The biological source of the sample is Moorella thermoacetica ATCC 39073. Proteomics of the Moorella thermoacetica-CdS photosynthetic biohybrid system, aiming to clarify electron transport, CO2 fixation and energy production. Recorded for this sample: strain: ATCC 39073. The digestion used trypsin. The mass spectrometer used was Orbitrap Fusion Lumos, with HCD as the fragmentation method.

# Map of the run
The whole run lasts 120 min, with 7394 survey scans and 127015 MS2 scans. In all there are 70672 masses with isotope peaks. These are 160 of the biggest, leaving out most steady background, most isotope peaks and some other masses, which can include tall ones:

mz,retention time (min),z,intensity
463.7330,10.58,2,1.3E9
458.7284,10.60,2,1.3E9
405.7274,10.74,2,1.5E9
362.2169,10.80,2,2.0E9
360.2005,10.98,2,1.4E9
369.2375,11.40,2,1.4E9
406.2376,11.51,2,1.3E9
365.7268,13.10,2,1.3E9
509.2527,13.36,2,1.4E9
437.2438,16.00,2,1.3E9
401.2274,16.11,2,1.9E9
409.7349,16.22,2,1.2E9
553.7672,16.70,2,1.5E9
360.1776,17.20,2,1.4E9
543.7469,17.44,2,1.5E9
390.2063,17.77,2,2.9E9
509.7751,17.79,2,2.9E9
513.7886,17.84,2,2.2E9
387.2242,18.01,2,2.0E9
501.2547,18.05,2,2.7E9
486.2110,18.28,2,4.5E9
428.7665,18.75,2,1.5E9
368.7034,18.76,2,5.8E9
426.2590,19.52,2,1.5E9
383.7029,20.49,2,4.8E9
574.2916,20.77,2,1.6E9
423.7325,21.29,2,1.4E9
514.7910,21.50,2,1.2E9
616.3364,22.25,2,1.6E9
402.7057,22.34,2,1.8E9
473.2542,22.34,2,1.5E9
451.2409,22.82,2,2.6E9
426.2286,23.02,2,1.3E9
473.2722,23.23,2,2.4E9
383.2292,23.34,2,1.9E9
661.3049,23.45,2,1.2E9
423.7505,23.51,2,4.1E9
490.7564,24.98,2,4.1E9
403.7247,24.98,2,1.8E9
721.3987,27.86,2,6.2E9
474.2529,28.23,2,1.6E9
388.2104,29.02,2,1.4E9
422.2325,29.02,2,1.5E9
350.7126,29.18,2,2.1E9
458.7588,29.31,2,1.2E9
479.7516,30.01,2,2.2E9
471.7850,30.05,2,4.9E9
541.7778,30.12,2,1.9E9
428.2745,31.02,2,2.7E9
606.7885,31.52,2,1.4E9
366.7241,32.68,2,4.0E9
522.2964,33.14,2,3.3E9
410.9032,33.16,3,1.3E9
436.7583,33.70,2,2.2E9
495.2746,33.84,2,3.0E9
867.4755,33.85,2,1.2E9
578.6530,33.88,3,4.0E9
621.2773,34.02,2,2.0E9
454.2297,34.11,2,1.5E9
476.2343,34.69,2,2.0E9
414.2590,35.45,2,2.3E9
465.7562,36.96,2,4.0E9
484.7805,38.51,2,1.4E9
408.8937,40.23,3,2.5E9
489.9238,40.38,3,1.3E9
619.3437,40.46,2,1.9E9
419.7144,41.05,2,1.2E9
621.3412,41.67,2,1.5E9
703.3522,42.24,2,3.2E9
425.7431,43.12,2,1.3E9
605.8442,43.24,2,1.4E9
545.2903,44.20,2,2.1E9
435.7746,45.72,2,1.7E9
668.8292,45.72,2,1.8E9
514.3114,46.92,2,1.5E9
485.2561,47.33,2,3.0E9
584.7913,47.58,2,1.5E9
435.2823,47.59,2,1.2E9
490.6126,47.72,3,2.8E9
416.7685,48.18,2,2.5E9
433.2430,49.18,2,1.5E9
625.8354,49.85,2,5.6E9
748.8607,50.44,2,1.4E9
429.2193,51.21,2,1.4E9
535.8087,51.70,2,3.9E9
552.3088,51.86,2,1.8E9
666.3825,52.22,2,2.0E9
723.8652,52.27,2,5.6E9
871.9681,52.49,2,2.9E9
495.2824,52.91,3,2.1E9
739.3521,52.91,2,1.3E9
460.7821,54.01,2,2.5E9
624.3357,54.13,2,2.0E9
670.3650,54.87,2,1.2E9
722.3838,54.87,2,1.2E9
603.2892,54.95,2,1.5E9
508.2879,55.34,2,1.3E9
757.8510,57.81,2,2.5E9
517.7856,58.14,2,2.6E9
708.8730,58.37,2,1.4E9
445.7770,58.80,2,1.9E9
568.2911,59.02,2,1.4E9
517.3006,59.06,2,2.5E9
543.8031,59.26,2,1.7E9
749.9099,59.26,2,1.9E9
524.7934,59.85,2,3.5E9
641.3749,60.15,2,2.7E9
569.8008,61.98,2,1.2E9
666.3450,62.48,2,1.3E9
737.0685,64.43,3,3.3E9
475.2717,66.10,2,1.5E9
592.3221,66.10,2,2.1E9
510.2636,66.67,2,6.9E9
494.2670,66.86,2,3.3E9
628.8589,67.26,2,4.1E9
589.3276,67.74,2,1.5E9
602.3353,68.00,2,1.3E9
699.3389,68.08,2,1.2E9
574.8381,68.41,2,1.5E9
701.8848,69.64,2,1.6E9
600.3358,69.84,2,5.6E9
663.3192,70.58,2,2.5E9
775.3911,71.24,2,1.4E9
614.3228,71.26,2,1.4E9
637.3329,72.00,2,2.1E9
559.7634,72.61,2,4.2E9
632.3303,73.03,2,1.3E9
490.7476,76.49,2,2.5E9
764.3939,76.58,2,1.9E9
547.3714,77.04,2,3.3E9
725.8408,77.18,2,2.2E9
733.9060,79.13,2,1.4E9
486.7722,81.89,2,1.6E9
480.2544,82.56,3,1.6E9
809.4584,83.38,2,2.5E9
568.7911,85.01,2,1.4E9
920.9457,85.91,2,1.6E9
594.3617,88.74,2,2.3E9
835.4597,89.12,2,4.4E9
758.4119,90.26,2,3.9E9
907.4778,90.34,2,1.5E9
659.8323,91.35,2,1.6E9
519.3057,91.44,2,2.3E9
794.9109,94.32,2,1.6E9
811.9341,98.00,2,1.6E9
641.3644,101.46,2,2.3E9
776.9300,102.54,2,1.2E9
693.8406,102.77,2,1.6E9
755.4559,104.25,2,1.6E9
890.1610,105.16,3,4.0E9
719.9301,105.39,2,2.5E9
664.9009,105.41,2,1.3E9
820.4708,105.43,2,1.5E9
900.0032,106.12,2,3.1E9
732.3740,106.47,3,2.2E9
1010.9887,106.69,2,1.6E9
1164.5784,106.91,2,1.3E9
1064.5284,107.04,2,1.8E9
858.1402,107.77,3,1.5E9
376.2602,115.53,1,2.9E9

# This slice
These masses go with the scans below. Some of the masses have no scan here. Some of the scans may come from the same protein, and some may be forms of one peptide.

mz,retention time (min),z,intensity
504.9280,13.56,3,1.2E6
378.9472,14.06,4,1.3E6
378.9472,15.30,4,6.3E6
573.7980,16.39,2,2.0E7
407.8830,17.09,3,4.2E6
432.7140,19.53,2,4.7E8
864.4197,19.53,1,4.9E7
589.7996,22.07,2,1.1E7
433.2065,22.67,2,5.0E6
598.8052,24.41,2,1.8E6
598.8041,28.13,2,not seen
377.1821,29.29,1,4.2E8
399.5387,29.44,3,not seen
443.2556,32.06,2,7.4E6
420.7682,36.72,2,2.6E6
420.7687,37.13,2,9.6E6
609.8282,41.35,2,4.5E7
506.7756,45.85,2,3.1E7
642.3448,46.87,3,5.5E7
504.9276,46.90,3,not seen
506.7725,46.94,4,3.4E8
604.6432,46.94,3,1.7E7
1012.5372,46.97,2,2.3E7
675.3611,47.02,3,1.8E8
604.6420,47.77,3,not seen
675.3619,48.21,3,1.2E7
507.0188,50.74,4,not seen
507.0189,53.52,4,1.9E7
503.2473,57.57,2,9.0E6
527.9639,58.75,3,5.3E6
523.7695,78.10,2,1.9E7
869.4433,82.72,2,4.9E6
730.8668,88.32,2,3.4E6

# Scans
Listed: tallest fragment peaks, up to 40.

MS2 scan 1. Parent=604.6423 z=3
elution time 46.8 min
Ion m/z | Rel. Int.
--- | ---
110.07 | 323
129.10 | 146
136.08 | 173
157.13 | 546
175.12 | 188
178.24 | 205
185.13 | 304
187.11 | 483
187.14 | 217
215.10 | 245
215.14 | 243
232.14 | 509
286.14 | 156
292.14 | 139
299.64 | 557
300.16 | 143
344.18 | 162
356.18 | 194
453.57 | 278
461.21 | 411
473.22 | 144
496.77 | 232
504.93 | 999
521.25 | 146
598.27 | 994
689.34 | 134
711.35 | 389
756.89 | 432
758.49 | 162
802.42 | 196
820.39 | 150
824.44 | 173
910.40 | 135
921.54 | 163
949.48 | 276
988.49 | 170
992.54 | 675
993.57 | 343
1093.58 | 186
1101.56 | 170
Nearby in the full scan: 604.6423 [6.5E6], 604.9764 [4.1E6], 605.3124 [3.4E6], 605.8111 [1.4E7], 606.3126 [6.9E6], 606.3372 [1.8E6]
Fragment assignments:
- 175.12: y1 +R
- 232.14: y2 +G
- 461.21: y4 +ND
- 598.27: y5 +H
- 299.64: y5++
- 711.35: y6 +I
- 356.18: y6++
- 824.44: y7 +L
- 496.77: y9++ +PA
- 1093.58: y10 +T
- 756.89: y14++
- 504.93: y14+++
- 185.13: b2 +AL
- 300.16: b3 +D
- 820.39: b8
- 988.49: b10 +PA
- 1101.56: b11 +L
- 157.13: a2
- 292.14: int(PGH)
- 521.25: int(PGHQT)
- 110.07: Imm-H
Best hit: ALDPGHQTPALIHNDGR
Confidence in the match: 99%
Protein: Carbon starvation protein CstA (Moth_1963, Q2RH28)

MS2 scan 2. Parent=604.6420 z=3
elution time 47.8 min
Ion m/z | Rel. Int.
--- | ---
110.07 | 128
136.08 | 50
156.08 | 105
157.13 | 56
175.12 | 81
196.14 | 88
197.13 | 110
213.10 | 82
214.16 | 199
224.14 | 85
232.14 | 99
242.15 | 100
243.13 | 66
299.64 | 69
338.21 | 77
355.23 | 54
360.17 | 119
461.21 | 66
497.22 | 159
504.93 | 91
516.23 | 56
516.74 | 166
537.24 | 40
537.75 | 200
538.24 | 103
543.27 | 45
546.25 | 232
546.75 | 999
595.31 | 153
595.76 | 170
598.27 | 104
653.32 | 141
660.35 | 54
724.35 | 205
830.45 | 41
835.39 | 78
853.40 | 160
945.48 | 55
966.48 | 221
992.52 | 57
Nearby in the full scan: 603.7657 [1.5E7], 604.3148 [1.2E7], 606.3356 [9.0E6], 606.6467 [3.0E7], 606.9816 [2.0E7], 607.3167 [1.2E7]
The same precursor as scan 1. Shared peaks include scan 1's y1, y2, y4, y5, y5++ and y14+++.
Fragment assignments:
- 175.12: y1 +R
- 232.14: y2 +G
- 461.21: y4 +ND
- 598.27: y5 +H
- 299.64: y5++
- 992.52: y9
- 504.93: y14+++
- 543.27: y15+++ +D
- 157.13: a2
- 110.07: Imm-H
Best hit: ALDPGHQTPALIHNDGR
Confidence in the match: 75%
Protein: Carbon starvation protein CstA (Moth_1963, Q2RH28), if the peptide is right

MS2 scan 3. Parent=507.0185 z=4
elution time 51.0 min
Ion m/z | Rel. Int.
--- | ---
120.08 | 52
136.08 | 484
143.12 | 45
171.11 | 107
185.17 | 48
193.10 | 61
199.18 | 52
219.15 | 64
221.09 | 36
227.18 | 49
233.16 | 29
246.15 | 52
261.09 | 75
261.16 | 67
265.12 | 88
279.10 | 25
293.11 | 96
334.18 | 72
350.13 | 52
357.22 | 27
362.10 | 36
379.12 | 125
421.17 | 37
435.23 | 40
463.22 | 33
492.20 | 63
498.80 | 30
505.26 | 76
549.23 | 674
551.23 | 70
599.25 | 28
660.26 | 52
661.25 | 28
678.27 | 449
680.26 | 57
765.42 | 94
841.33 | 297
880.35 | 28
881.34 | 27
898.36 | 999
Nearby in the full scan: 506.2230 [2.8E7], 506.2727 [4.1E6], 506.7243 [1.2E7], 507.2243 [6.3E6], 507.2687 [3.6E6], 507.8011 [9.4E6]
Fragment assignments: nothing assigned
Best hit: unassigned

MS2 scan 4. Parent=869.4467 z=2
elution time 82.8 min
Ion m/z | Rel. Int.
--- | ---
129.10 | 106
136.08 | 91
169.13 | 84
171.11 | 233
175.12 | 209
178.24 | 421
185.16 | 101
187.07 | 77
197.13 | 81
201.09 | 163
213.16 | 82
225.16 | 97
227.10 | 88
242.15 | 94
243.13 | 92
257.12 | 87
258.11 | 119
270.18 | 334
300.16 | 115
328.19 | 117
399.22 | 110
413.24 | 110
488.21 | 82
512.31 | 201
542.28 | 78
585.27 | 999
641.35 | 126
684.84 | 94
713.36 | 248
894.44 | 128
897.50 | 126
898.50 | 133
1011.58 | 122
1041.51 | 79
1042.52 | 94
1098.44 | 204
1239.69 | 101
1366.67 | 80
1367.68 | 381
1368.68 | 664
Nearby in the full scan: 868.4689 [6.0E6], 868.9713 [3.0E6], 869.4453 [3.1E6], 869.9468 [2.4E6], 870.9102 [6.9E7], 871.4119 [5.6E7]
Fragment assignments:
- 488.21: y4
- 585.27: y5 +P
- 713.36: y6 +K
- 201.09: b2 +AE
- 258.11: int(EAG)
- 399.22: int(GEVL)
Best hit: AEAGEVLQQVKPPEGW
Confidence in the match: 90%
Protein: DUF4160 domain-containing protein (Moth_0362, Q2RLJ3)

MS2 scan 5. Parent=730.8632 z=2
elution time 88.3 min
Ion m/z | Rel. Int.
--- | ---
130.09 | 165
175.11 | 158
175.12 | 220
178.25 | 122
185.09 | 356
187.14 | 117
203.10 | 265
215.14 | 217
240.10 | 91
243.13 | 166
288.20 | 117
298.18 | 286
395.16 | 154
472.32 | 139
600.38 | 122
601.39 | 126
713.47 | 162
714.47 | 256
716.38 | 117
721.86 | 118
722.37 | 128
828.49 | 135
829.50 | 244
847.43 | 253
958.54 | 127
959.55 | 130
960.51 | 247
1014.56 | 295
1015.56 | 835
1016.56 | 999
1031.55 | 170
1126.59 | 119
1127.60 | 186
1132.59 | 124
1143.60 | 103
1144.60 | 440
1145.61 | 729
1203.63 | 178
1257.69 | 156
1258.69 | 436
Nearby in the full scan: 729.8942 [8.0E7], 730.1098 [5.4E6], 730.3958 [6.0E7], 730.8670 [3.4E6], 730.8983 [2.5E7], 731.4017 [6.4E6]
Fragment assignments:
- 175.12: y1 +R
- 288.20: y2 +L
- 716.38: y5 +QNW
- 847.43: y6 +M
- 960.51: y7 +L
- 1031.55: y8 +A
- 1132.59: y9 +T
- 1203.63: y10 +A
- 240.10: b2-H2O
- 721.86: p-H2O++
- 722.37: p-H2O++ M+1
Best hit: QEATALMQNWLR
Confidence in the match: 90%
Protein: DUF4160 domain-containing protein (Moth_0362, Q2RLJ3)

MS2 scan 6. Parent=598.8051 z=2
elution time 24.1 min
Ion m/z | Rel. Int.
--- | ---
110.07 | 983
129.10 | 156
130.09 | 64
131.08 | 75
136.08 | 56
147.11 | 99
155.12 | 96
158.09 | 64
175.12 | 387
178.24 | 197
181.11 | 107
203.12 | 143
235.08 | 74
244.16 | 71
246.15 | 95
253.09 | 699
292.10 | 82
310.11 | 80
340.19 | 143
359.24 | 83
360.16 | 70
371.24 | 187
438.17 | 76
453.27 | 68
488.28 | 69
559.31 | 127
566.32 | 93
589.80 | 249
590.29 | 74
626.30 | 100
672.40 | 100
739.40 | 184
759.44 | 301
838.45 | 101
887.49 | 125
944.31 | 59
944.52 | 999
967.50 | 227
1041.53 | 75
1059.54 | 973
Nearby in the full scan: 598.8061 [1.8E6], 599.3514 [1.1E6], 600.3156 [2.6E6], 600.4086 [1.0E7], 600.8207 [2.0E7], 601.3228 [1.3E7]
Fragment assignments:
- 175.12: y1 +R
- 246.15: y2 +A
- 359.24: y3 +I
- 488.28: y4 +E
- 559.31: y5 +A
- 672.40: y6 +L
- 759.44: y7 +S
- 887.49: y8 +Q
- 944.52: y9 +G
- 1059.54: y10 +D
- 253.09: b2 +HD
- 310.11: b3 +G
- 438.17: b4 +Q
- 158.09: y1-NH3
- 1041.53: y10-H2O
- 235.08: b2-H2O
- 292.10: b3-H2O
- 589.80: p-H2O++
- 590.29: p-NH3++
- 110.07: Imm-H
Best hit: HDGQSLAEIAR
Confidence in the match: 99%
Protein: Carbon starvation protein CstA (Moth_1963, Q2RH28)

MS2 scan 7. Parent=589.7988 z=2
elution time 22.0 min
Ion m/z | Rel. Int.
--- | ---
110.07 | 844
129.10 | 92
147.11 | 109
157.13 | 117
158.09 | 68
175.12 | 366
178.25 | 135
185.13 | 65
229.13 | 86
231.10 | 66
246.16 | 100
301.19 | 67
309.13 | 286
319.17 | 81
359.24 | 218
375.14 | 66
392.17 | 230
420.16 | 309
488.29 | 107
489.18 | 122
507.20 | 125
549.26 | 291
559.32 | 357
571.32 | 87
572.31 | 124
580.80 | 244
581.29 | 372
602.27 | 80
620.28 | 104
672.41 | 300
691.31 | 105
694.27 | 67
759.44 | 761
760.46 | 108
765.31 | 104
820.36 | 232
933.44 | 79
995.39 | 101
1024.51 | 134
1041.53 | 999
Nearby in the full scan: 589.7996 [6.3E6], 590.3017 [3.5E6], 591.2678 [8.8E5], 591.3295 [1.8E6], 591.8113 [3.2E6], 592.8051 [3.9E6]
Relative to scan 6, the neutral mass is about 18.01 Da lighter. Shared peaks include scan 6's y1, y2, y3, y5, y6 and y7. Shifted by that mass: scan 6's b4 to 420.16, y10 to 1041.53.
Fragment assignments:
- 175.12: y1 +R
- 246.16: y2 +A
- 359.24: y3 +I
- 559.32: y5 +AE
- 672.41: y6 +L
- 759.44: y7 +S
- 1041.53: y10 +D(-h2o)GQ
- 420.16: b4
- 507.20: b5 +S
- 620.28: b6 +L
- 691.31: b7 +A
- 820.36: b8 +E
- 933.44: b9 +I
- 158.09: y1-NH3
- 229.13: y2-NH3
- 1024.51: y10-NH3
- 489.18: b5-H2O
- 602.27: b6-H2O
- 392.17: a4
- 580.80: p-H2O++
- 581.29: p-NH3++
- 157.13: int(LA-CO)
- 185.13: int(LA)
- 110.07: Imm-H
Best hit: HD(-h2o)GQSLAEIAR
Confidence in the match: 85%
Protein: Carbon starvation protein CstA (Moth_1963, Q2RH28)

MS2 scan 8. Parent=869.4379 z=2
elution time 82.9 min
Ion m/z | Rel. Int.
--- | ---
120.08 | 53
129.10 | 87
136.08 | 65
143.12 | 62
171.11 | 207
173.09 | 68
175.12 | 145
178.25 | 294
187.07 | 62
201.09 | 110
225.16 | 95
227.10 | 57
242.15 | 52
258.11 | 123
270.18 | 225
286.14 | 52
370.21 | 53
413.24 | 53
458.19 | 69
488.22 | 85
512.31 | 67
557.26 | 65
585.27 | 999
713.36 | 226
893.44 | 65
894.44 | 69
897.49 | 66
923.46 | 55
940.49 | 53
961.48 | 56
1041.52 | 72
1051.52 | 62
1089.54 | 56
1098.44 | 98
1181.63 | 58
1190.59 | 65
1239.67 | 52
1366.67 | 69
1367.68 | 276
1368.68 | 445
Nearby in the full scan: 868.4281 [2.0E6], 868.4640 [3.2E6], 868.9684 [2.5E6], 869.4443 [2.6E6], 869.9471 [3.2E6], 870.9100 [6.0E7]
The same precursor as scan 4 and at about the same time. The peaks in common include that scan's b2, y4, y5 and y6.
Fragment assignments:
- 488.22: y4
- 585.27: y5 +P
- 713.36: y6 +K
- 940.49: y8 +QV
- 1181.63: y10 +LQ
- 201.09: b2 +AE
- 458.19: b5 +AGE
- 557.26: b6 +V
- 923.46: y8-NH3
- 1051.52: y9-NH3
- 173.09: a2
- 258.11: int(EAG)
- 286.14: int(GEV)
- 370.21: int(LQQ)
Best hit: AEAGEVLQQVKPPEGW
Confidence in the match: 90%
Protein: DUF4160 domain-containing protein (Moth_0362, Q2RLJ3)

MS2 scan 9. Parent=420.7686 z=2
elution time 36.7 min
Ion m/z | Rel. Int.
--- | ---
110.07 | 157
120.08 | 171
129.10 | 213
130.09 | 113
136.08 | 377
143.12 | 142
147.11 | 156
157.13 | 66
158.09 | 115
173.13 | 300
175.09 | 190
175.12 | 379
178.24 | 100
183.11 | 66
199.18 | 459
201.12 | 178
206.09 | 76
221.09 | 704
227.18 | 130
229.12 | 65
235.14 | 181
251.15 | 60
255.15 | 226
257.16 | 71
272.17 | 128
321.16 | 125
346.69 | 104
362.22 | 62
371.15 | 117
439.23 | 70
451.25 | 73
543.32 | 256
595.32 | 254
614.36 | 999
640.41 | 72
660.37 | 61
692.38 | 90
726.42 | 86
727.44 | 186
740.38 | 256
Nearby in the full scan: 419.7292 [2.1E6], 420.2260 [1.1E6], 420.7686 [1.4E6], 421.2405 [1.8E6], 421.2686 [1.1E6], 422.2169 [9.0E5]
Fragment assignments:
- 175.12: y1 +R
- 272.17: y2 +P
- 543.32: y5 +GTL
- 614.36: y6 +A
- 227.18: b2 +LL
- 158.09: y1-NH3
- 255.15: y2-NH3
- 235.14: y4-NH3++
- 199.18: a2
Best hit: LLAGTLPR
Confidence in the match: 99%
Protein: DUF4160 domain-containing protein (Moth_0362, Q2RLJ3)

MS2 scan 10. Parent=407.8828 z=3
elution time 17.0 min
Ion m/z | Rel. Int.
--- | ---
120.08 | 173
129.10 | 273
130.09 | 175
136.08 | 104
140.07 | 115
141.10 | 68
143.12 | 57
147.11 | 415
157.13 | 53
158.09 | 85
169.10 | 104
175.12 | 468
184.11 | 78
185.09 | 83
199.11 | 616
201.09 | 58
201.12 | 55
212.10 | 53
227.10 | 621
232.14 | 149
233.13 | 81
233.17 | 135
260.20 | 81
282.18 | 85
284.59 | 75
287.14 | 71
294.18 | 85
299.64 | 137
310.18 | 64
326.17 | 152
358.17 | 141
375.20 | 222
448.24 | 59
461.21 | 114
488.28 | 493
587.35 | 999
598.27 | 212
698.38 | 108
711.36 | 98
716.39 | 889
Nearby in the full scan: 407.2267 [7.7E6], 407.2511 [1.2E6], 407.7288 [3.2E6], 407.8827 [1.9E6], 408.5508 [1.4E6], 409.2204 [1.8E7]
Against scan 1, this peptide measures about 590.28 Da lighter. Shared peaks include that scan's y1, y2, y4, y5, y5++ and y6.
Fragment assignments:
- 175.12: y1 +R
- 232.14: y2 +G
- 461.21: y4 +ND
- 598.27: y5 +H
- 299.64: y5++
- 711.36: y6 +I
- 448.24: y8++ +AL
- 158.09: y1-NH3
- 212.10: b2-H2O
Best hit: QTPALIHNDGR
Confidence in the match: 99%
Protein: Carbon starvation protein CstA (Moth_1963, Q2RH28)

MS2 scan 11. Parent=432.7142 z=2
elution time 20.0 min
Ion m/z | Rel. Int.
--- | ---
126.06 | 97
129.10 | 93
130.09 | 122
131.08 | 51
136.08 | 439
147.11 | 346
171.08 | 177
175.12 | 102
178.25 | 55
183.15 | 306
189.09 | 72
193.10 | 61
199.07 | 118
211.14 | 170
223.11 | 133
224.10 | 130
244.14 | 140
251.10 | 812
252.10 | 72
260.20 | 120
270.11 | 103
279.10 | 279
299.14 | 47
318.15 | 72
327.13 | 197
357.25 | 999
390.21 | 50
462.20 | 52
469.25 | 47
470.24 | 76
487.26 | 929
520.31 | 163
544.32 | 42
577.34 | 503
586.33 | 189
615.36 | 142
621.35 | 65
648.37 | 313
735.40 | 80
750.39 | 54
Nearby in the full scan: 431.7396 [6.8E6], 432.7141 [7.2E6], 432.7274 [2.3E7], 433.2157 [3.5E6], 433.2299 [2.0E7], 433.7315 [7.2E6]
Fragment assignments:
- 175.12: y1 +R
- 390.21: y3 +TN
- 487.26: y4 +P
- 244.14: y4++
- 586.33: y5 +V
- 279.10: b2 +DY
- 469.25: y4-H2O
- 470.24: y4-NH3
- 251.10: a2
- 136.08: Imm-Y
Best hit: DYVPTNR
Confidence in the match: 99%
Protein: Carbon starvation protein CstA (Moth_1963, Q2RH28)
Probable co-eluting peptide: ESAGYPIK, charge 2, m/z 432.73; its peaks: y1 147.11, y2 260.20, y3 357.25, y4 520.31, y5 577.34, y6 648.37, y7 735.40

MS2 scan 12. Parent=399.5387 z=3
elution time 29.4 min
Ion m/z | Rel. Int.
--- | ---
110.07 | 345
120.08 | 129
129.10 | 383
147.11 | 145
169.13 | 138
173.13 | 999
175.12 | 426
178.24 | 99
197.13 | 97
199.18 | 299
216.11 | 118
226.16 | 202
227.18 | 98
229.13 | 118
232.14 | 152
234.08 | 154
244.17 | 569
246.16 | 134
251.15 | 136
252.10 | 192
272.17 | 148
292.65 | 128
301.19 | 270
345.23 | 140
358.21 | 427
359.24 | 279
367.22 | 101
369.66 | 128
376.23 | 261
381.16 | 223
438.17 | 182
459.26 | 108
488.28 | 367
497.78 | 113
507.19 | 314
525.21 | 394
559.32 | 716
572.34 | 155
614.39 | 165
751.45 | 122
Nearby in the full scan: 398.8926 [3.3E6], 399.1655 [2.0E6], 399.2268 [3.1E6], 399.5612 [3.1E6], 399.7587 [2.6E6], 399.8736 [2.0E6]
The same neutral mass as scan 6, at another charge, but 5 min later. Shared peaks include that scan's b4, y1, y2, y3, y4 and y5.
Fragment assignments:
- 175.12: y1 +R
- 246.16: y2 +A
- 359.24: y3 +I
- 488.28: y4 +E
- 559.32: y5 +A
- 438.17: b4
- 525.21: b5 +S
- 229.13: y2-NH3
- 507.19: b5-H2O
- 110.07: Imm-H
Best hit: HDGQSLAEIAR
Confidence in the match: 99%
Protein: Carbon starvation protein CstA (Moth_1963, Q2RH28)

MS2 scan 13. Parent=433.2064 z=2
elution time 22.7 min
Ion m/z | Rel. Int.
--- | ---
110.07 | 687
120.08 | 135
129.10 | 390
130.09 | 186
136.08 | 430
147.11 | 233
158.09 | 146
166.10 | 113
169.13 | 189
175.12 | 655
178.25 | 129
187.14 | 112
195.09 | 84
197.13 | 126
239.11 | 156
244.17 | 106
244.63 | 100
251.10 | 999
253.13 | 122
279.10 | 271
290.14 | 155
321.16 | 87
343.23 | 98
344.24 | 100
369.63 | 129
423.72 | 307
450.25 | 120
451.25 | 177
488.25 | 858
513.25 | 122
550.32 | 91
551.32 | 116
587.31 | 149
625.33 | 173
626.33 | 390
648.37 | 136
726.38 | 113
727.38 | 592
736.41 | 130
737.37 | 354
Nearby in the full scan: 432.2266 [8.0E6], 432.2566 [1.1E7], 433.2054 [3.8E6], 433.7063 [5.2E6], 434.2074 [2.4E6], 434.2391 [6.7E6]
Relative to scan 11, this peptide measures about 0.98 Da heavier. The peaks in common include scan 11's b2 and y1. Moved by the same mass, divided by the ion's charge: that scan's y4 to 488.25, y4++ to 244.63, y5 to 587.31.
Fragment assignments:
- 175.12: y1 +R
- 290.14: y2 +N(deam)
- 488.25: y4 +PT
- 244.63: y4++
- 587.31: y5 +V
- 279.10: b2 +DY
- 158.09: y1-NH3
- 251.10: a2
- 136.08: Imm-Y
Best hit: DYVPTN(deam)R
Confidence in the match: 95%
Protein: Carbon starvation protein CstA (Moth_1963, Q2RH28)

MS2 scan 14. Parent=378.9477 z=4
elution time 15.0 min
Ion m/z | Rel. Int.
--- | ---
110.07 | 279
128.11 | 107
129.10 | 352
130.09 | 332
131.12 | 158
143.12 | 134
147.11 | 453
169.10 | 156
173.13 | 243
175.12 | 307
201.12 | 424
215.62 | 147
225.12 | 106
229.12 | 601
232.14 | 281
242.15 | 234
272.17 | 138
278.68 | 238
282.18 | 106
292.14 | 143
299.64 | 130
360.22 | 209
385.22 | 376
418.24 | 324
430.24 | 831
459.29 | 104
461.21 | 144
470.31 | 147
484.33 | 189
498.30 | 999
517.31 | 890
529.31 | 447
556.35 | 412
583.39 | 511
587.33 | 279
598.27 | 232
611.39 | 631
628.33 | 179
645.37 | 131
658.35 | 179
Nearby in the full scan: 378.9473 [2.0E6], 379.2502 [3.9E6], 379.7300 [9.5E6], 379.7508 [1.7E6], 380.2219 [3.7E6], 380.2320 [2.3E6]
Relative to scan 10, this peptide measures about 291.14 Da heavier. Shared peaks include that scan's y1, y2, y4, y5 and y5++.
Fragment assignments:
- 175.12: y1 +R
- 232.14: y2 +G
- 461.21: y4 +ND
- 598.27: y5 +H
- 299.64: y5++
- 292.14: b3 +PGH
- 110.07: Imm-H
Best hit: PGHQTPALIHNDGR
Confidence in the match: 80%
Protein: Carbon starvation protein CstA (Moth_1963, Q2RH28), if the peptide is right

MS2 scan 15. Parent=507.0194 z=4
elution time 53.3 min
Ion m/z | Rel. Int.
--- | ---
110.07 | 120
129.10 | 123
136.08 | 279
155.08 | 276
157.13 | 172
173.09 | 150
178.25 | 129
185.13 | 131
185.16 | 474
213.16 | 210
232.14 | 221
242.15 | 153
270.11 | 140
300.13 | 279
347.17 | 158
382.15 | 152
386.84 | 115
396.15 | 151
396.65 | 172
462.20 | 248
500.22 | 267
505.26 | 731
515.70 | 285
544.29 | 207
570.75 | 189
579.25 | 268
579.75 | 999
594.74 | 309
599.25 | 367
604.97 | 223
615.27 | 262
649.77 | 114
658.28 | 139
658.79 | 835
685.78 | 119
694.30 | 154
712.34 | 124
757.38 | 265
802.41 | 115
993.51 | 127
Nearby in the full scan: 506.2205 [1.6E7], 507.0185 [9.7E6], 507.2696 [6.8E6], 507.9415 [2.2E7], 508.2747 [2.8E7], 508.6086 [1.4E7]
Fragment assignments:
- 232.14: y2 +GR
- 347.17: y3 +D
- 462.20: y4 +N(deam)
- 599.25: y5 +H
- 300.13: y5++
- 712.34: y6 +I
- 993.51: y9 +PAL
- 757.38: y14++
- 505.26: y14+++
- 604.97: y17+++ +ALD
- 213.16: b2 +VL
- 185.16: a2
- 270.11: int(DPG)
- 110.07: Imm-H
Best hit: VLALDPGHQTPALIHN(deam)DGR
Confidence in the match: 90%
Protein: Carbon starvation protein CstA (Moth_1963, Q2RH28)

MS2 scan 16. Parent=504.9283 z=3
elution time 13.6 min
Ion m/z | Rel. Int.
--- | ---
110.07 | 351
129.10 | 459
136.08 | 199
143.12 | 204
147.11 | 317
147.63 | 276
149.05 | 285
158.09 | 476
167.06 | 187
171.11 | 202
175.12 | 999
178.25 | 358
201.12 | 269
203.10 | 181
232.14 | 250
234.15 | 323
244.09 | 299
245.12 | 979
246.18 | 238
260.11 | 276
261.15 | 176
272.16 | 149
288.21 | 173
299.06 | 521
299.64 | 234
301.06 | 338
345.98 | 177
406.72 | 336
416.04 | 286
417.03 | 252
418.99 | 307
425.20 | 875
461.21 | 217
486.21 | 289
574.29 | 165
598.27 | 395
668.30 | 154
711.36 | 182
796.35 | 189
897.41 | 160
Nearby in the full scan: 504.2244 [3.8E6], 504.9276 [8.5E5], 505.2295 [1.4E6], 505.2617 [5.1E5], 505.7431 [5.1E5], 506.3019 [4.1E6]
Against scan 10, this peptide measures about 291.14 Da heavier. The peaks in common include that scan's y1, y2, y4, y5, y5++ and y6.
Fragment assignments:
- 175.12: y1 +R
- 232.14: y2 +G
- 461.21: y4 +ND
- 598.27: y5 +H
- 299.64: y5++
- 711.36: y6 +I
- 158.09: y1-NH3
- 110.07: Imm-H
Best hit: PGHQTPALIHNDGR
Confidence in the match: 65%
Protein: Carbon starvation protein CstA (Moth_1963, Q2RH28), if the peptide is right

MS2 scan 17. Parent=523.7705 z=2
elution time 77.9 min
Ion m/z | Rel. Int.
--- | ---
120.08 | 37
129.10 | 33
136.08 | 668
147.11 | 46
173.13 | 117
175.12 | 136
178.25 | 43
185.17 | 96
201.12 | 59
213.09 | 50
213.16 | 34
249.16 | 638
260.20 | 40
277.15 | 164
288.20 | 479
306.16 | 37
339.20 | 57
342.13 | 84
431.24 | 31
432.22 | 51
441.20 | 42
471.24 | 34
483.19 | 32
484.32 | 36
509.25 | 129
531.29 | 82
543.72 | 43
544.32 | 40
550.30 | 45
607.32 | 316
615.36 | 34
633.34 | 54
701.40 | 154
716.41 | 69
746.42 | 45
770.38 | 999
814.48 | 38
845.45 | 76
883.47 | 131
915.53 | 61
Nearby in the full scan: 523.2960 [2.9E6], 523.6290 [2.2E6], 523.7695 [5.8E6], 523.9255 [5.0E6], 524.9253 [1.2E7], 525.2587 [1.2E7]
Fragment assignments:
- 175.12: y1 +R
- 288.20: y2 +I
- 550.30: y4 +FD
- 607.32: y5 +G
- 770.38: y6 +Y
- 883.47: y7 +L
- 277.15: b2 +YL
- 249.16: a2
- 483.19: int(YGFD)
- 120.08: Imm-F
- 136.08: Imm-Y
Best hit: YLYGFDIR
Confidence in the match: 99%
Protein: Glycerol-3-phosphate acyltransferase 2 (plsY2, Q2RIV5)

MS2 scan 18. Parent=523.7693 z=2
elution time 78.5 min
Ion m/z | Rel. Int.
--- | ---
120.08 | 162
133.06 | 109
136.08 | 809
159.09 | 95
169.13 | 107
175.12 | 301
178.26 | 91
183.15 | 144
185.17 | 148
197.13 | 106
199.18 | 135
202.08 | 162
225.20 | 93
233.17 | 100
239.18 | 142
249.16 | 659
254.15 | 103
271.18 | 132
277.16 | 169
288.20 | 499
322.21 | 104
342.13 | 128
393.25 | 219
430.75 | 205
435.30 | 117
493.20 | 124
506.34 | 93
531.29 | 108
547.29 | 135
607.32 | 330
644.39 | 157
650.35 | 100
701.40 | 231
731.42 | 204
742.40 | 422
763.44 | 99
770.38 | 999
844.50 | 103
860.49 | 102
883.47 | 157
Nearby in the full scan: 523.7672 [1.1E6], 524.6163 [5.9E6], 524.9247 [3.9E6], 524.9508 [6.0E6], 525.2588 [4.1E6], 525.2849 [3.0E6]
The same precursor as scan 17. The peaks in common include that scan's b2, y1, y2, y5, y6 and y7.
Fragment assignments:
- 175.12: y1 +R
- 288.20: y2 +I
- 607.32: y5 +GFD
- 770.38: y6 +Y
- 883.47: y7 +L
- 277.16: b2 +YL
- 271.18: y2-NH3
- 249.16: a2
- 120.08: Imm-F
- 136.08: Imm-Y
Best hit: YLYGFDIR
Confidence in the match: 99%
Protein: Glycerol-3-phosphate acyltransferase 2 (plsY2, Q2RIV5)

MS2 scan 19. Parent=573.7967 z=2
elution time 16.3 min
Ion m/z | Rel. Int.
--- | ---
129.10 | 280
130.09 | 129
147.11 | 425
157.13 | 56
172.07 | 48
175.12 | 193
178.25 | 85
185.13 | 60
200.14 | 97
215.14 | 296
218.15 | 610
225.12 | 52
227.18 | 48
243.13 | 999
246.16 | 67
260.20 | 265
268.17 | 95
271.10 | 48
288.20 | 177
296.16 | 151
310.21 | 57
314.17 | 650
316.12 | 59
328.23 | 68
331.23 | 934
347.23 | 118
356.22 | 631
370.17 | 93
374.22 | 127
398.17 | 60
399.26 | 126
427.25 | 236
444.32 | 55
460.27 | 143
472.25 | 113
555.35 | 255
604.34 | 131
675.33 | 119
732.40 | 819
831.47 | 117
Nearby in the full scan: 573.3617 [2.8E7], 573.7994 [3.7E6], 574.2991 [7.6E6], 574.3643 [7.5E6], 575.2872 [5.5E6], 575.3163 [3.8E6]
Fragment assignments:
- 175.12: y1 +R
- 288.20: y2 +L
- 604.34: y5 +TNT
- 732.40: y7 +GA
- 831.47: y8 +V
- 316.12: b4
- 398.17: b5-NH3
Best hit: GSGNVGATNTLR
Confidence in the match: 90%
Protein: Glycerol-3-phosphate acyltransferase 2 (plsY2, Q2RIV5)

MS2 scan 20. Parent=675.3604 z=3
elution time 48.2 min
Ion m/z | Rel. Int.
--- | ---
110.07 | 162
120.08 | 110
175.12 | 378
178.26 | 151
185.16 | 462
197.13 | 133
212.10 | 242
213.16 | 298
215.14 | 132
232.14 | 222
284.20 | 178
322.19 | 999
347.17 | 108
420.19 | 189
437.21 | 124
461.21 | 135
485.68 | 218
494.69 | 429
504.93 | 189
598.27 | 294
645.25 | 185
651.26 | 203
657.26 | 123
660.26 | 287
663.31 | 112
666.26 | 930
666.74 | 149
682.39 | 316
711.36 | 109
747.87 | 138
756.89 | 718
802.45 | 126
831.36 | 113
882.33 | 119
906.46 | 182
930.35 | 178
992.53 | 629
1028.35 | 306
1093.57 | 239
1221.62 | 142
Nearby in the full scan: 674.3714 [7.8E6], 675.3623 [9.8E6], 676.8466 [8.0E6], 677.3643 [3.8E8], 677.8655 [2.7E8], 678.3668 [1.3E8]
Against scan 15, the neutral mass is about 0.99 Da lighter. Recurring here: scan 15's b2, y2 and y3. Moved by the same mass, divided by the ion's charge: scan 15's y4 to 461.21, y5 to 598.27, y6 to 711.36, y9 to 992.53, y14++ to 756.89.
Fragment assignments:
- 175.12: y1 +R
- 232.14: y2 +G
- 347.17: y3 +D
- 461.21: y4 +N
- 598.27: y5 +H
- 711.36: y6 +I
- 992.53: y9 +PAL
- 1093.57: y10 +T
- 756.89: y14++
- 906.46: y17++ +ALD
- 213.16: b2 +VL
- 284.20: b3 +A
- 185.16: a2
- 110.07: Imm-H
Best hit: VLALDPGHQTPALIHNDGR
Confidence in the match: 99%
Protein: Carbon starvation protein CstA (Moth_1963, Q2RH28)

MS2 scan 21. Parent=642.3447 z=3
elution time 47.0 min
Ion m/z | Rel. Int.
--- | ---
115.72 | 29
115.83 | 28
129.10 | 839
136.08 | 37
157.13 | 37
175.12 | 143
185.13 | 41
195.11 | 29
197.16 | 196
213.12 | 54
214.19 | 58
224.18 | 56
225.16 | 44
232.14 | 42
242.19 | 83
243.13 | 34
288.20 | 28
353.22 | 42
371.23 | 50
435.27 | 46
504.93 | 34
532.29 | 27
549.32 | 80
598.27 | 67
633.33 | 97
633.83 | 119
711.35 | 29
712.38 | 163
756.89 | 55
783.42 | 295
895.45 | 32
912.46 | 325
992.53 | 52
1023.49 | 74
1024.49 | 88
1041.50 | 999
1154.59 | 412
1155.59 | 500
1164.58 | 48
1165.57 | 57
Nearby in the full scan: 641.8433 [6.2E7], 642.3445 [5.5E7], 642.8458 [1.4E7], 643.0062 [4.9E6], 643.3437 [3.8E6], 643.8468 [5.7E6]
Compared with scan 20, the neutral mass is about 99.05 Da lighter. The peaks in common include scan 20's y1, y2, y5, y6, y9 and y14++.
Fragment assignments:
- 175.12: y1 +R
- 232.14: y2 +G
- 598.27: y5 +HND
- 711.35: y6 +I
- 992.53: y9 +PAL
- 756.89: y14++
- 185.13: b2 +LA
- 157.13: a2
Best hit: LALDPGHQTPALIHNDGR
Confidence in the match: 80%
Protein: Carbon starvation protein CstA (Moth_1963, Q2RH28), if the peptide is right

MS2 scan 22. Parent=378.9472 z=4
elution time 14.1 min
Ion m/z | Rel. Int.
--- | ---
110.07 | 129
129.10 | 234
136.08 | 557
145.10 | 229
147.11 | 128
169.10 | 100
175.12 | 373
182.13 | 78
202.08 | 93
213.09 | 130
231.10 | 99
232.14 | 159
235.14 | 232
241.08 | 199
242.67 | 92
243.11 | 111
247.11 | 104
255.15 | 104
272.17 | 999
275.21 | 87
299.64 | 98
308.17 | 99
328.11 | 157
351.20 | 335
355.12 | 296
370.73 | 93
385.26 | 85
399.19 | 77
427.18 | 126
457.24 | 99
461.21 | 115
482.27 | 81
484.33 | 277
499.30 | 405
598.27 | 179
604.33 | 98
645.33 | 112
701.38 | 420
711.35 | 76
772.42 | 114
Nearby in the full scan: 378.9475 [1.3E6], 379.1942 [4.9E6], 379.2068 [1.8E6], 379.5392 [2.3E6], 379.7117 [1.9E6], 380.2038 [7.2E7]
Against scan 10, the neutral mass is about 291.13 Da heavier. Shared peaks include scan 10's y1, y2, y4, y5, y5++ and y6.
Fragment assignments:
- 175.12: y1 +R
- 232.14: y2 +G
- 461.21: y4 +ND
- 598.27: y5 +H
- 299.64: y5++
- 711.35: y6 +I
- 110.07: Imm-H
Best hit: PGHQTPALIHNDGR
Confidence in the match: 85%
Protein: Carbon starvation protein CstA (Moth_1963, Q2RH28)

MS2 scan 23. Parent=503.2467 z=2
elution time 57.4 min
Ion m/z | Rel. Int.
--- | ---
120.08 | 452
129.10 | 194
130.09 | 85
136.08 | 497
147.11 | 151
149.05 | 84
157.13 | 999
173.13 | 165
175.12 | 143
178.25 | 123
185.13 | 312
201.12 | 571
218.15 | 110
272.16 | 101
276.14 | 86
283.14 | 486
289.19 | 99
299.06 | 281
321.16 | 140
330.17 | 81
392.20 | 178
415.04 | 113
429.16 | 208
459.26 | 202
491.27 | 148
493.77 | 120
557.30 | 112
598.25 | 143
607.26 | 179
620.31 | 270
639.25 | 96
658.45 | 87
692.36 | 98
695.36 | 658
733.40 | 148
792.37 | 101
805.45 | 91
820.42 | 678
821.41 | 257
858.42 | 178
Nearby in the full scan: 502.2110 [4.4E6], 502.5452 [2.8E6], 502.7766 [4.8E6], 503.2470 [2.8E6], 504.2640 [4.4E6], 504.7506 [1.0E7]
Fragment assignments:
- 147.11: y1 +K
- 218.15: y2 +A
- 289.19: y3 +A
- 695.36: y7
- 858.42: y8 +Y
- 129.10: y1-H2O
- 130.09: y1-NH3
- 201.12: y2-NH3
- 272.16: y3-NH3
- 283.14: a2
- 276.14: int(GAF)
- 120.08: Imm-F
- 136.08: Imm-Y
Best hit: FYGAFMAAK
Confidence in the match: 98%
Protein: Carbon starvation protein CstA (Moth_1963, Q2RH28)

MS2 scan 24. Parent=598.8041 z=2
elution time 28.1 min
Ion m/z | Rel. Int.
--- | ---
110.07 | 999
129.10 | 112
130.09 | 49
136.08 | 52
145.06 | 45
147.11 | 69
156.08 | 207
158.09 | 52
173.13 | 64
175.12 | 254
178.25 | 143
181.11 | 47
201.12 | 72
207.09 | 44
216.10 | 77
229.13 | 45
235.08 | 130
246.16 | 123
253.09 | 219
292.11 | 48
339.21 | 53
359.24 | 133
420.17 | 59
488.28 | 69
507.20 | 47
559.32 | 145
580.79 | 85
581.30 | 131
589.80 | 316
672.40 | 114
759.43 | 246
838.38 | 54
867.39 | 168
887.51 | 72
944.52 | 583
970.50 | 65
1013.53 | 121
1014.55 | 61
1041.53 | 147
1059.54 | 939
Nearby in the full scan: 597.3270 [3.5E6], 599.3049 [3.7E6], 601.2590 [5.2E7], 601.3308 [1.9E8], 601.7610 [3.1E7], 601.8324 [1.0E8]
The same neutral mass as scan 12, at another charge. The peaks in common include scan 12's y1, y2, y3, y4 and y5.
Fragment assignments:
- 175.12: y1 +R
- 246.16: y2 +A
- 359.24: y3 +I
- 488.28: y4 +E
- 559.32: y5 +A
- 672.40: y6 +L
- 759.43: y7 +S
- 887.51: y8 +Q
- 944.52: y9 +G
- 1059.54: y10 +D
- 253.09: b2 +HD
- 838.38: b8
- 158.09: y1-NH3
- 229.13: y2-NH3
- 1041.53: y10-H2O
- 235.08: b2-H2O
- 292.11: b3-H2O
- 420.17: b4-H2O
- 507.20: b5-H2O
- 589.80: p-H2O++
- 173.13: int(SL-CO)
- 201.12: int(SL)
- 216.10: int(QS)
- 110.07: Imm-H
Best hit: HDGQSLAEIAR
Confidence in the match: 99%
Protein: Carbon starvation protein CstA (Moth_1963, Q2RH28)

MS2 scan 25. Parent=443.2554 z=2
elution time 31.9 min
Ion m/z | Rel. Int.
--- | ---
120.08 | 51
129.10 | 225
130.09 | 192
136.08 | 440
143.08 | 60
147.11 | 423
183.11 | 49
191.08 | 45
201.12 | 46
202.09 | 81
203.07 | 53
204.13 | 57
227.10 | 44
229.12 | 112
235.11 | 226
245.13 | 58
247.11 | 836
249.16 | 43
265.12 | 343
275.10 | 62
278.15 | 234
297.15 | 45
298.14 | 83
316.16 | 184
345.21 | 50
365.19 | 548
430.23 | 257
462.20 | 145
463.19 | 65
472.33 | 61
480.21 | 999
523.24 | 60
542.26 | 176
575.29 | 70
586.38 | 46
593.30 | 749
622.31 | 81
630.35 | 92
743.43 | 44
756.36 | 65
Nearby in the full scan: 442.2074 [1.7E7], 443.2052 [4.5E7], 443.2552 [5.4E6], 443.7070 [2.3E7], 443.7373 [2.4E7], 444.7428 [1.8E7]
Fragment assignments:
- 147.11: y1 +K
- 204.13: y2 +G
- 430.23: y4 +PE
- 630.35: y6 +SI
- 743.43: y7 +L
- 143.08: b2 +AA
- 129.10: y1-H2O
- 130.09: y1-NH3
Best hit: AALSIPEGK
Confidence in the match: 90%
Protein: DUF4160 domain-containing protein (Moth_0362, Q2RLJ3)

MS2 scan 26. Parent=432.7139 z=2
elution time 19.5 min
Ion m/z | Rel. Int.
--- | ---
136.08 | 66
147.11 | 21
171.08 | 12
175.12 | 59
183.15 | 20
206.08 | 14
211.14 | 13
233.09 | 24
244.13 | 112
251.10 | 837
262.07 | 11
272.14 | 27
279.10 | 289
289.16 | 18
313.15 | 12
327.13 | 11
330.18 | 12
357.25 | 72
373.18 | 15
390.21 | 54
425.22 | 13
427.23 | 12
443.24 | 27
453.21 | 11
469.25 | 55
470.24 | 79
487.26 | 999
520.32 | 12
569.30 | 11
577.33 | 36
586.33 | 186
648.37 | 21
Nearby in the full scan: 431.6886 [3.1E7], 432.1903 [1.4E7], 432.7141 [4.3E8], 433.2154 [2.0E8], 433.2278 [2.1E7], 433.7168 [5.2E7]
The same precursor as scan 11 and at about the same time. Shared peaks include scan 11's b2, y1, y3, y4, y4++ and y5.
Fragment assignments:
- 175.12: y1 +R
- 289.16: y2 +N
- 390.21: y3 +T
- 487.26: y4 +P
- 244.13: y4++
- 586.33: y5 +V
- 279.10: b2 +DY
- 272.14: y2-NH3
- 373.18: y3-NH3
- 469.25: y4-H2O
- 470.24: y4-NH3
- 569.30: y5-NH3
- 251.10: a2
- 313.15: int(PTN)
- 136.08: Imm-Y
Best hit: DYVPTNR
Confidence in the match: 99%
Protein: Carbon starvation protein CstA (Moth_1963, Q2RH28)
Probable co-eluting peptide: ESAGYPIK, charge 2, m/z 432.73; its peaks: y1 147.11, y3 357.25, y4 520.32, y5 577.33, y6 648.37

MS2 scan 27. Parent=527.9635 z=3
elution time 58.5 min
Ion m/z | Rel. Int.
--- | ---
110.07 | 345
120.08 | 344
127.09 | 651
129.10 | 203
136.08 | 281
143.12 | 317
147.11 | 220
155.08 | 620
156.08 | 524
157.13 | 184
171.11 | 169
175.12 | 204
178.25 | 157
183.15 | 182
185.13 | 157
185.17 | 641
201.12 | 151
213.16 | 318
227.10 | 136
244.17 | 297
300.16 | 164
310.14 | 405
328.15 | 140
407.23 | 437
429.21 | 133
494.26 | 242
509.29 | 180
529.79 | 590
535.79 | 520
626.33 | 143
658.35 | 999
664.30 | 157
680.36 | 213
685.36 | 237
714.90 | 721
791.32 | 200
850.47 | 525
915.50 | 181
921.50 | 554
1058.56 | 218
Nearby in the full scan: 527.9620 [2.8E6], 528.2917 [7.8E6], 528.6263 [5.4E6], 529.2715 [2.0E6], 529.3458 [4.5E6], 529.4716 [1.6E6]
Fragment assignments:
- 156.08: y1 +H
- 535.79: y10++
- 685.36: y13++ +ALD
- 213.16: b2 +VL
- 185.17: a2
- 110.07: Imm-H
Best hit: VLALDPGHQTPALIH
Confidence in the match: 45%
Protein: Carbon starvation protein CstA (Moth_1963, Q2RH28), if the peptide is right

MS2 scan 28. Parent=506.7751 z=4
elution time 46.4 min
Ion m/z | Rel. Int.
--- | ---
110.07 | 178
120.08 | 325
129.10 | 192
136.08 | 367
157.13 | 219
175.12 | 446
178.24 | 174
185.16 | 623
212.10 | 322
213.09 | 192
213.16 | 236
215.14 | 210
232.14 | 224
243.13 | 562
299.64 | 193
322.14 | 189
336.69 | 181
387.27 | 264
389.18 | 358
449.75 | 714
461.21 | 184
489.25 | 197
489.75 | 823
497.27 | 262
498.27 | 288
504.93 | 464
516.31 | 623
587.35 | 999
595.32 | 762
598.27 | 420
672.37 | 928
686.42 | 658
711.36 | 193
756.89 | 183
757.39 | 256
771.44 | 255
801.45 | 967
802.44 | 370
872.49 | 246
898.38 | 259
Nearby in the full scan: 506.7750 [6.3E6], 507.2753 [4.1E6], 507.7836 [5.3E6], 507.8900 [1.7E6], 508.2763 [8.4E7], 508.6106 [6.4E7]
Same neutral mass as scan 20, in a different charge state, but 2 min earlier. The peaks in common include that scan's b2, y1, y2, y4, y5, y6 and y14++.
Fragment assignments:
- 175.12: y1 +R
- 232.14: y2 +G
- 461.21: y4 +ND
- 598.27: y5 +H
- 299.64: y5++
- 711.36: y6 +I
- 756.89: y14++
- 504.93: y14+++
- 213.16: b2 +VL
- 185.16: a2
- 110.07: Imm-H
- 757.39: y14++ M+1
Best hit: VLALDPGHQTPALIHNDGR
Confidence in the match: 90%
Protein: Carbon starvation protein CstA (Moth_1963, Q2RH28)
Probable co-eluting peptide: NPDVAELVR, charge 2, m/z 506.77; its peaks: b2 212.10, y3 387.27, y4 516.31, y5 587.35, y6 686.42, y7 801.45

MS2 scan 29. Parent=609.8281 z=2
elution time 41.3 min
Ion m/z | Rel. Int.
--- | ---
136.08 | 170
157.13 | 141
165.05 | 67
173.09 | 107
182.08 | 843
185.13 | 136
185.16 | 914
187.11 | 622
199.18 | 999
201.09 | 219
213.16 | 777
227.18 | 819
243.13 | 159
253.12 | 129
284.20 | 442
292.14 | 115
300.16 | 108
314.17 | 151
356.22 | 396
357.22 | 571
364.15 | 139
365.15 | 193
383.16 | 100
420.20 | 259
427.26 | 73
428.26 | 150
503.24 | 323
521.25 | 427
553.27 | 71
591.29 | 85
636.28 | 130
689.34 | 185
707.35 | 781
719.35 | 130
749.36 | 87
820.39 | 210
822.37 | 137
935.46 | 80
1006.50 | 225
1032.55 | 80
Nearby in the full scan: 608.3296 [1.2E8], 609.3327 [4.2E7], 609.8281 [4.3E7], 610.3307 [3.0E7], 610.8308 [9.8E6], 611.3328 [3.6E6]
Fragment assignments:
- 187.11: y2 +PA
- 553.27: y5 +HQT
- 707.35: y7 +PG
- 822.37: y8 +D
- 935.46: y9 +L
- 1006.50: y10 +A
- 213.16: b2 +VL
- 284.20: b3 +A
- 1032.55: b10
- 689.34: y7-H2O
- 185.16: a2
- 292.14: int(PGH)
- 300.16: int(ALD)
- 420.20: int(PGHQ)
- 521.25: int(PGHQT)
Best hit: VLALDPGHQTPA
Confidence in the match: 99%
Protein: Carbon starvation protein CstA (Moth_1963, Q2RH28)

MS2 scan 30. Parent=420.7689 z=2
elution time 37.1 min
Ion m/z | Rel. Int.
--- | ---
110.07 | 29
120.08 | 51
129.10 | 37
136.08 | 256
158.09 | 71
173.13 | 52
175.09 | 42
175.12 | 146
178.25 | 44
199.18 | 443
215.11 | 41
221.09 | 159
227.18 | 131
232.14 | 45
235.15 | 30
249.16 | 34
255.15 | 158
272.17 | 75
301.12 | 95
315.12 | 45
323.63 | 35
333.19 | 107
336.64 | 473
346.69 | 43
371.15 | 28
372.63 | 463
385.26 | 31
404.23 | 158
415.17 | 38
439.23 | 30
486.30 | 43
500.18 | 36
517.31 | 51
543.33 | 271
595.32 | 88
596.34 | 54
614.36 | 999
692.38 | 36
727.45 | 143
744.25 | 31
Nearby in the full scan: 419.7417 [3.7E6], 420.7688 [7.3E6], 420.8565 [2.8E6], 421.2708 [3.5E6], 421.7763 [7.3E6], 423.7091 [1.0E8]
Same precursor as scan 9 and at about the same time. Recurring here: scan 9's b2, y1, y2, y5 and y6.
Fragment assignments:
- 175.12: y1 +R
- 272.17: y2 +P
- 385.26: y3 +L
- 486.30: y4 +T
- 543.33: y5 +G
- 614.36: y6 +A
- 727.45: y7 +L
- 227.18: b2 +LL
- 158.09: y1-NH3
- 255.15: y2-NH3
- 235.15: y4-NH3++
- 199.18: a2
Best hit: LLAGTLPR
Confidence in the match: 99%
Protein: DUF4160 domain-containing protein (Moth_0362, Q2RLJ3)

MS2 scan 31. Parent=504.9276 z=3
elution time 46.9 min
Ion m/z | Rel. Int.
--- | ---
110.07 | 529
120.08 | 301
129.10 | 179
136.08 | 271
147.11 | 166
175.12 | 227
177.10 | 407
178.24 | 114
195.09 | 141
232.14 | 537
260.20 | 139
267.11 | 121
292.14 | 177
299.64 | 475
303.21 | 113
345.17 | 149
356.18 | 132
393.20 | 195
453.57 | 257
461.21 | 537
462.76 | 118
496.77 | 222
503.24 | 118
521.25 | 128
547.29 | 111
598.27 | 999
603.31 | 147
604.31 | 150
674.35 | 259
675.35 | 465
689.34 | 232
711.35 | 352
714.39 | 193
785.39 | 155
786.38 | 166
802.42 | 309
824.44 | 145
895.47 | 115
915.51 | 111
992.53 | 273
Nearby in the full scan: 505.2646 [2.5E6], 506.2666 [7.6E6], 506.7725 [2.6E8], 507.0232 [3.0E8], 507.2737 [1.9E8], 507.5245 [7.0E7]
Same neutral mass as scan 22, in a different charge state, but 33 min later. The peaks in common include scan 22's y1, y2, y4, y5, y5++ and y6.
Fragment assignments:
- 175.12: y1 +R
- 232.14: y2 +G
- 461.21: y4 +ND
- 598.27: y5 +H
- 299.64: y5++
- 711.35: y6 +I
- 356.18: y6++
- 824.44: y7 +L
- 895.47: y8 +A
- 992.53: y9 +P
- 496.77: y9++
- 547.29: y10++ +T
- 453.57: y12+++ +HQ
- 292.14: b3 +PGH
- 521.25: b5 +QT
- 689.34: b7 +PA
- 345.17: b7++
- 802.42: b8 +L
- 915.51: b9 +I
- 503.24: b5-H2O
- 785.39: b8-NH3
- 393.20: b8-NH3++
- 195.09: int(GH)
- 110.07: Imm-H
Best hit: PGHQTPALIHNDGR
Confidence in the match: 99%
Protein: Carbon starvation protein CstA (Moth_1963, Q2RH28)

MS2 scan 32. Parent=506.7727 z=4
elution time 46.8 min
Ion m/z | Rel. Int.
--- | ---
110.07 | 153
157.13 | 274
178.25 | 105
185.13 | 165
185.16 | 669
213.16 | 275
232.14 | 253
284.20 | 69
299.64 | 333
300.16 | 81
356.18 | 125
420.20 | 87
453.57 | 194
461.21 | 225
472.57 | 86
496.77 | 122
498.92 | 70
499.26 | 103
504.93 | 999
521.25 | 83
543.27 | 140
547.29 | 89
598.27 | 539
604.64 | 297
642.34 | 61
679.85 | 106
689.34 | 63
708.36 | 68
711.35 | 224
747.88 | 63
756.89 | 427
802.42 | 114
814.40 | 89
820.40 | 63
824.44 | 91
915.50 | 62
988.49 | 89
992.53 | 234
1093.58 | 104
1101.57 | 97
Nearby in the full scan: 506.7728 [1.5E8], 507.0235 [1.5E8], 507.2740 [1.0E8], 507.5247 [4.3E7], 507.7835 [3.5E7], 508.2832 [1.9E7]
Same neutral mass as scan 20, at another charge. Shared peaks include scan 20's b3, y2, y4, y5, y6, y9, y10 and y14++.
Fragment assignments:
- 232.14: y2 +GR
- 461.21: y4 +ND
- 598.27: y5 +H
- 299.64: y5++
- 711.35: y6 +I
- 356.18: y6++
- 824.44: y7 +L
- 992.53: y9 +PA
- 496.77: y9++
- 1093.58: y10 +T
- 547.29: y10++
- 679.85: y12++ +HQ
- 453.57: y12+++
- 708.36: y13++ +G
- 472.57: y13+++
- 756.89: y14++ +P
- 504.93: y14+++
- 814.40: y15++ +D
- 543.27: y15+++
- 604.64: y17+++ +AL
- 642.34: y18+++ +L
- 213.16: b2 +VL
- 284.20: b3 +A
- 747.88: y14-H2O++
- 185.16: a2
- 157.13: int(LA-CO)
- 185.13: int(LA)
- 300.16: int(ALD)
- 420.20: int(PGHQ)
- 521.25: int(PGHQT)
- 110.07: Imm-H
Best hit: VLALDPGHQTPALIHNDGR
Confidence in the match: 99%
Protein: Carbon starvation protein CstA (Moth_1963, Q2RH28)

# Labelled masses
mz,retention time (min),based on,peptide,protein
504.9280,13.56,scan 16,PGHQTPALIHNDGR (uncertain),"Carbon starvation protein CstA (Q2RH28), if the peptide is right"
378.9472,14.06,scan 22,PGHQTPALIHNDGR,Carbon starvation protein CstA (Q2RH28)
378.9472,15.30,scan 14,PGHQTPALIHNDGR (uncertain),"Carbon starvation protein CstA (Q2RH28), if the peptide is right"
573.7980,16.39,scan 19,GSGNVGATNTLR,plsY2
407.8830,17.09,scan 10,QTPALIHNDGR,Carbon starvation protein CstA (Q2RH28)
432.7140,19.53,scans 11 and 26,DYVPTNR,Carbon starvation protein CstA (Q2RH28)
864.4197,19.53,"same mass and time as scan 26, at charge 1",DYVPTNR,Carbon starvation protein CstA (Q2RH28)
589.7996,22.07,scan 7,HD(-h2o)GQSLAEIAR,Carbon starvation protein CstA (Q2RH28)
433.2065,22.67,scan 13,DYVPTN(deam)R,Carbon starvation protein CstA (Q2RH28)
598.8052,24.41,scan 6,HDGQSLAEIAR,Carbon starvation protein CstA (Q2RH28)
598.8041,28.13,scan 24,HDGQSLAEIAR,Carbon starvation protein CstA (Q2RH28)
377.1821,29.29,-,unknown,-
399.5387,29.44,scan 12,HDGQSLAEIAR,Carbon starvation protein CstA (Q2RH28)
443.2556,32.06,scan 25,AALSIPEGK,DUF4160 domain-containing protein (Q2RLJ3)
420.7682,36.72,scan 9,LLAGTLPR,DUF4160 domain-containing protein (Q2RLJ3)
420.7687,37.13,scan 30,LLAGTLPR,DUF4160 domain-containing protein (Q2RLJ3)
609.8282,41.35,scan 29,VLALDPGHQTPA,Carbon starvation protein CstA (Q2RH28)
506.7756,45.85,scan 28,VLALDPGHQTPALIHNDGR,Carbon starvation protein CstA (Q2RH28)
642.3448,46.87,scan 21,LALDPGHQTPALIHNDGR (uncertain),"Carbon starvation protein CstA (Q2RH28), if the peptide is right"
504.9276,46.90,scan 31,PGHQTPALIHNDGR,Carbon starvation protein CstA (Q2RH28)
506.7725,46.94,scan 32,VLALDPGHQTPALIHNDGR,Carbon starvation protein CstA (Q2RH28)
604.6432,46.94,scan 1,ALDPGHQTPALIHNDGR,Carbon starvation protein CstA (Q2RH28)
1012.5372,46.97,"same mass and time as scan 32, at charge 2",VLALDPGHQTPALIHNDGR,Carbon starvation protein CstA (Q2RH28)
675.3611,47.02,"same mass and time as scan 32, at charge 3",VLALDPGHQTPALIHNDGR,Carbon starvation protein CstA (Q2RH28)
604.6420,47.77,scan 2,ALDPGHQTPALIHNDGR (uncertain),"Carbon starvation protein CstA (Q2RH28), if the peptide is right"
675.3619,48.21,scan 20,VLALDPGHQTPALIHNDGR,Carbon starvation protein CstA (Q2RH28)
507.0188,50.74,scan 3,unknown,-
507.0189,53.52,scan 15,VLALDPGHQTPALIHN(deam)DGR,Carbon starvation protein CstA (Q2RH28)
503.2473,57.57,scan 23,FYGAFMAAK,Carbon starvation protein CstA (Q2RH28)
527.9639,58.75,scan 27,VLALDPGHQTPALIH (only a guess),"Carbon starvation protein CstA (Q2RH28), if the peptide is right"
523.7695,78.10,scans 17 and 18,YLYGFDIR,plsY2
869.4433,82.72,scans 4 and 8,AEAGEVLQQVKPPEGW,DUF4160 domain-containing protein (Q2RLJ3)
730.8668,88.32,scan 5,QEATALMQNWLR,DUF4160 domain-containing protein (Q2RLJ3)

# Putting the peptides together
- Scans 1, 6, 7, 10, 11, 12, 13, 15, 20, 22, 23, 24, 26, 28, 29, 31 and 32: 8 peptides of Carbon starvation protein CstA (Moth_1963, Q2RH28). These scans cover residues 20-54 and 111-121 of its 606 residues. Scans 2, 14, 16, 21 and 27 may belong here too.
- Scans 4, 5, 8, 9, 25 and 30: 4 peptides of DUF4160 domain-containing protein (Moth_0362, Q2RLJ3). These scans cover residues 33-49 and 61-88 of its 88 residues.
- Scans 17, 18 and 19: 2 peptides of Glycerol-3-phosphate acyltransferase 2 (plsY2, Q2RIV5). These scans cover residues 24-31 and 34-45 of its 194 residues.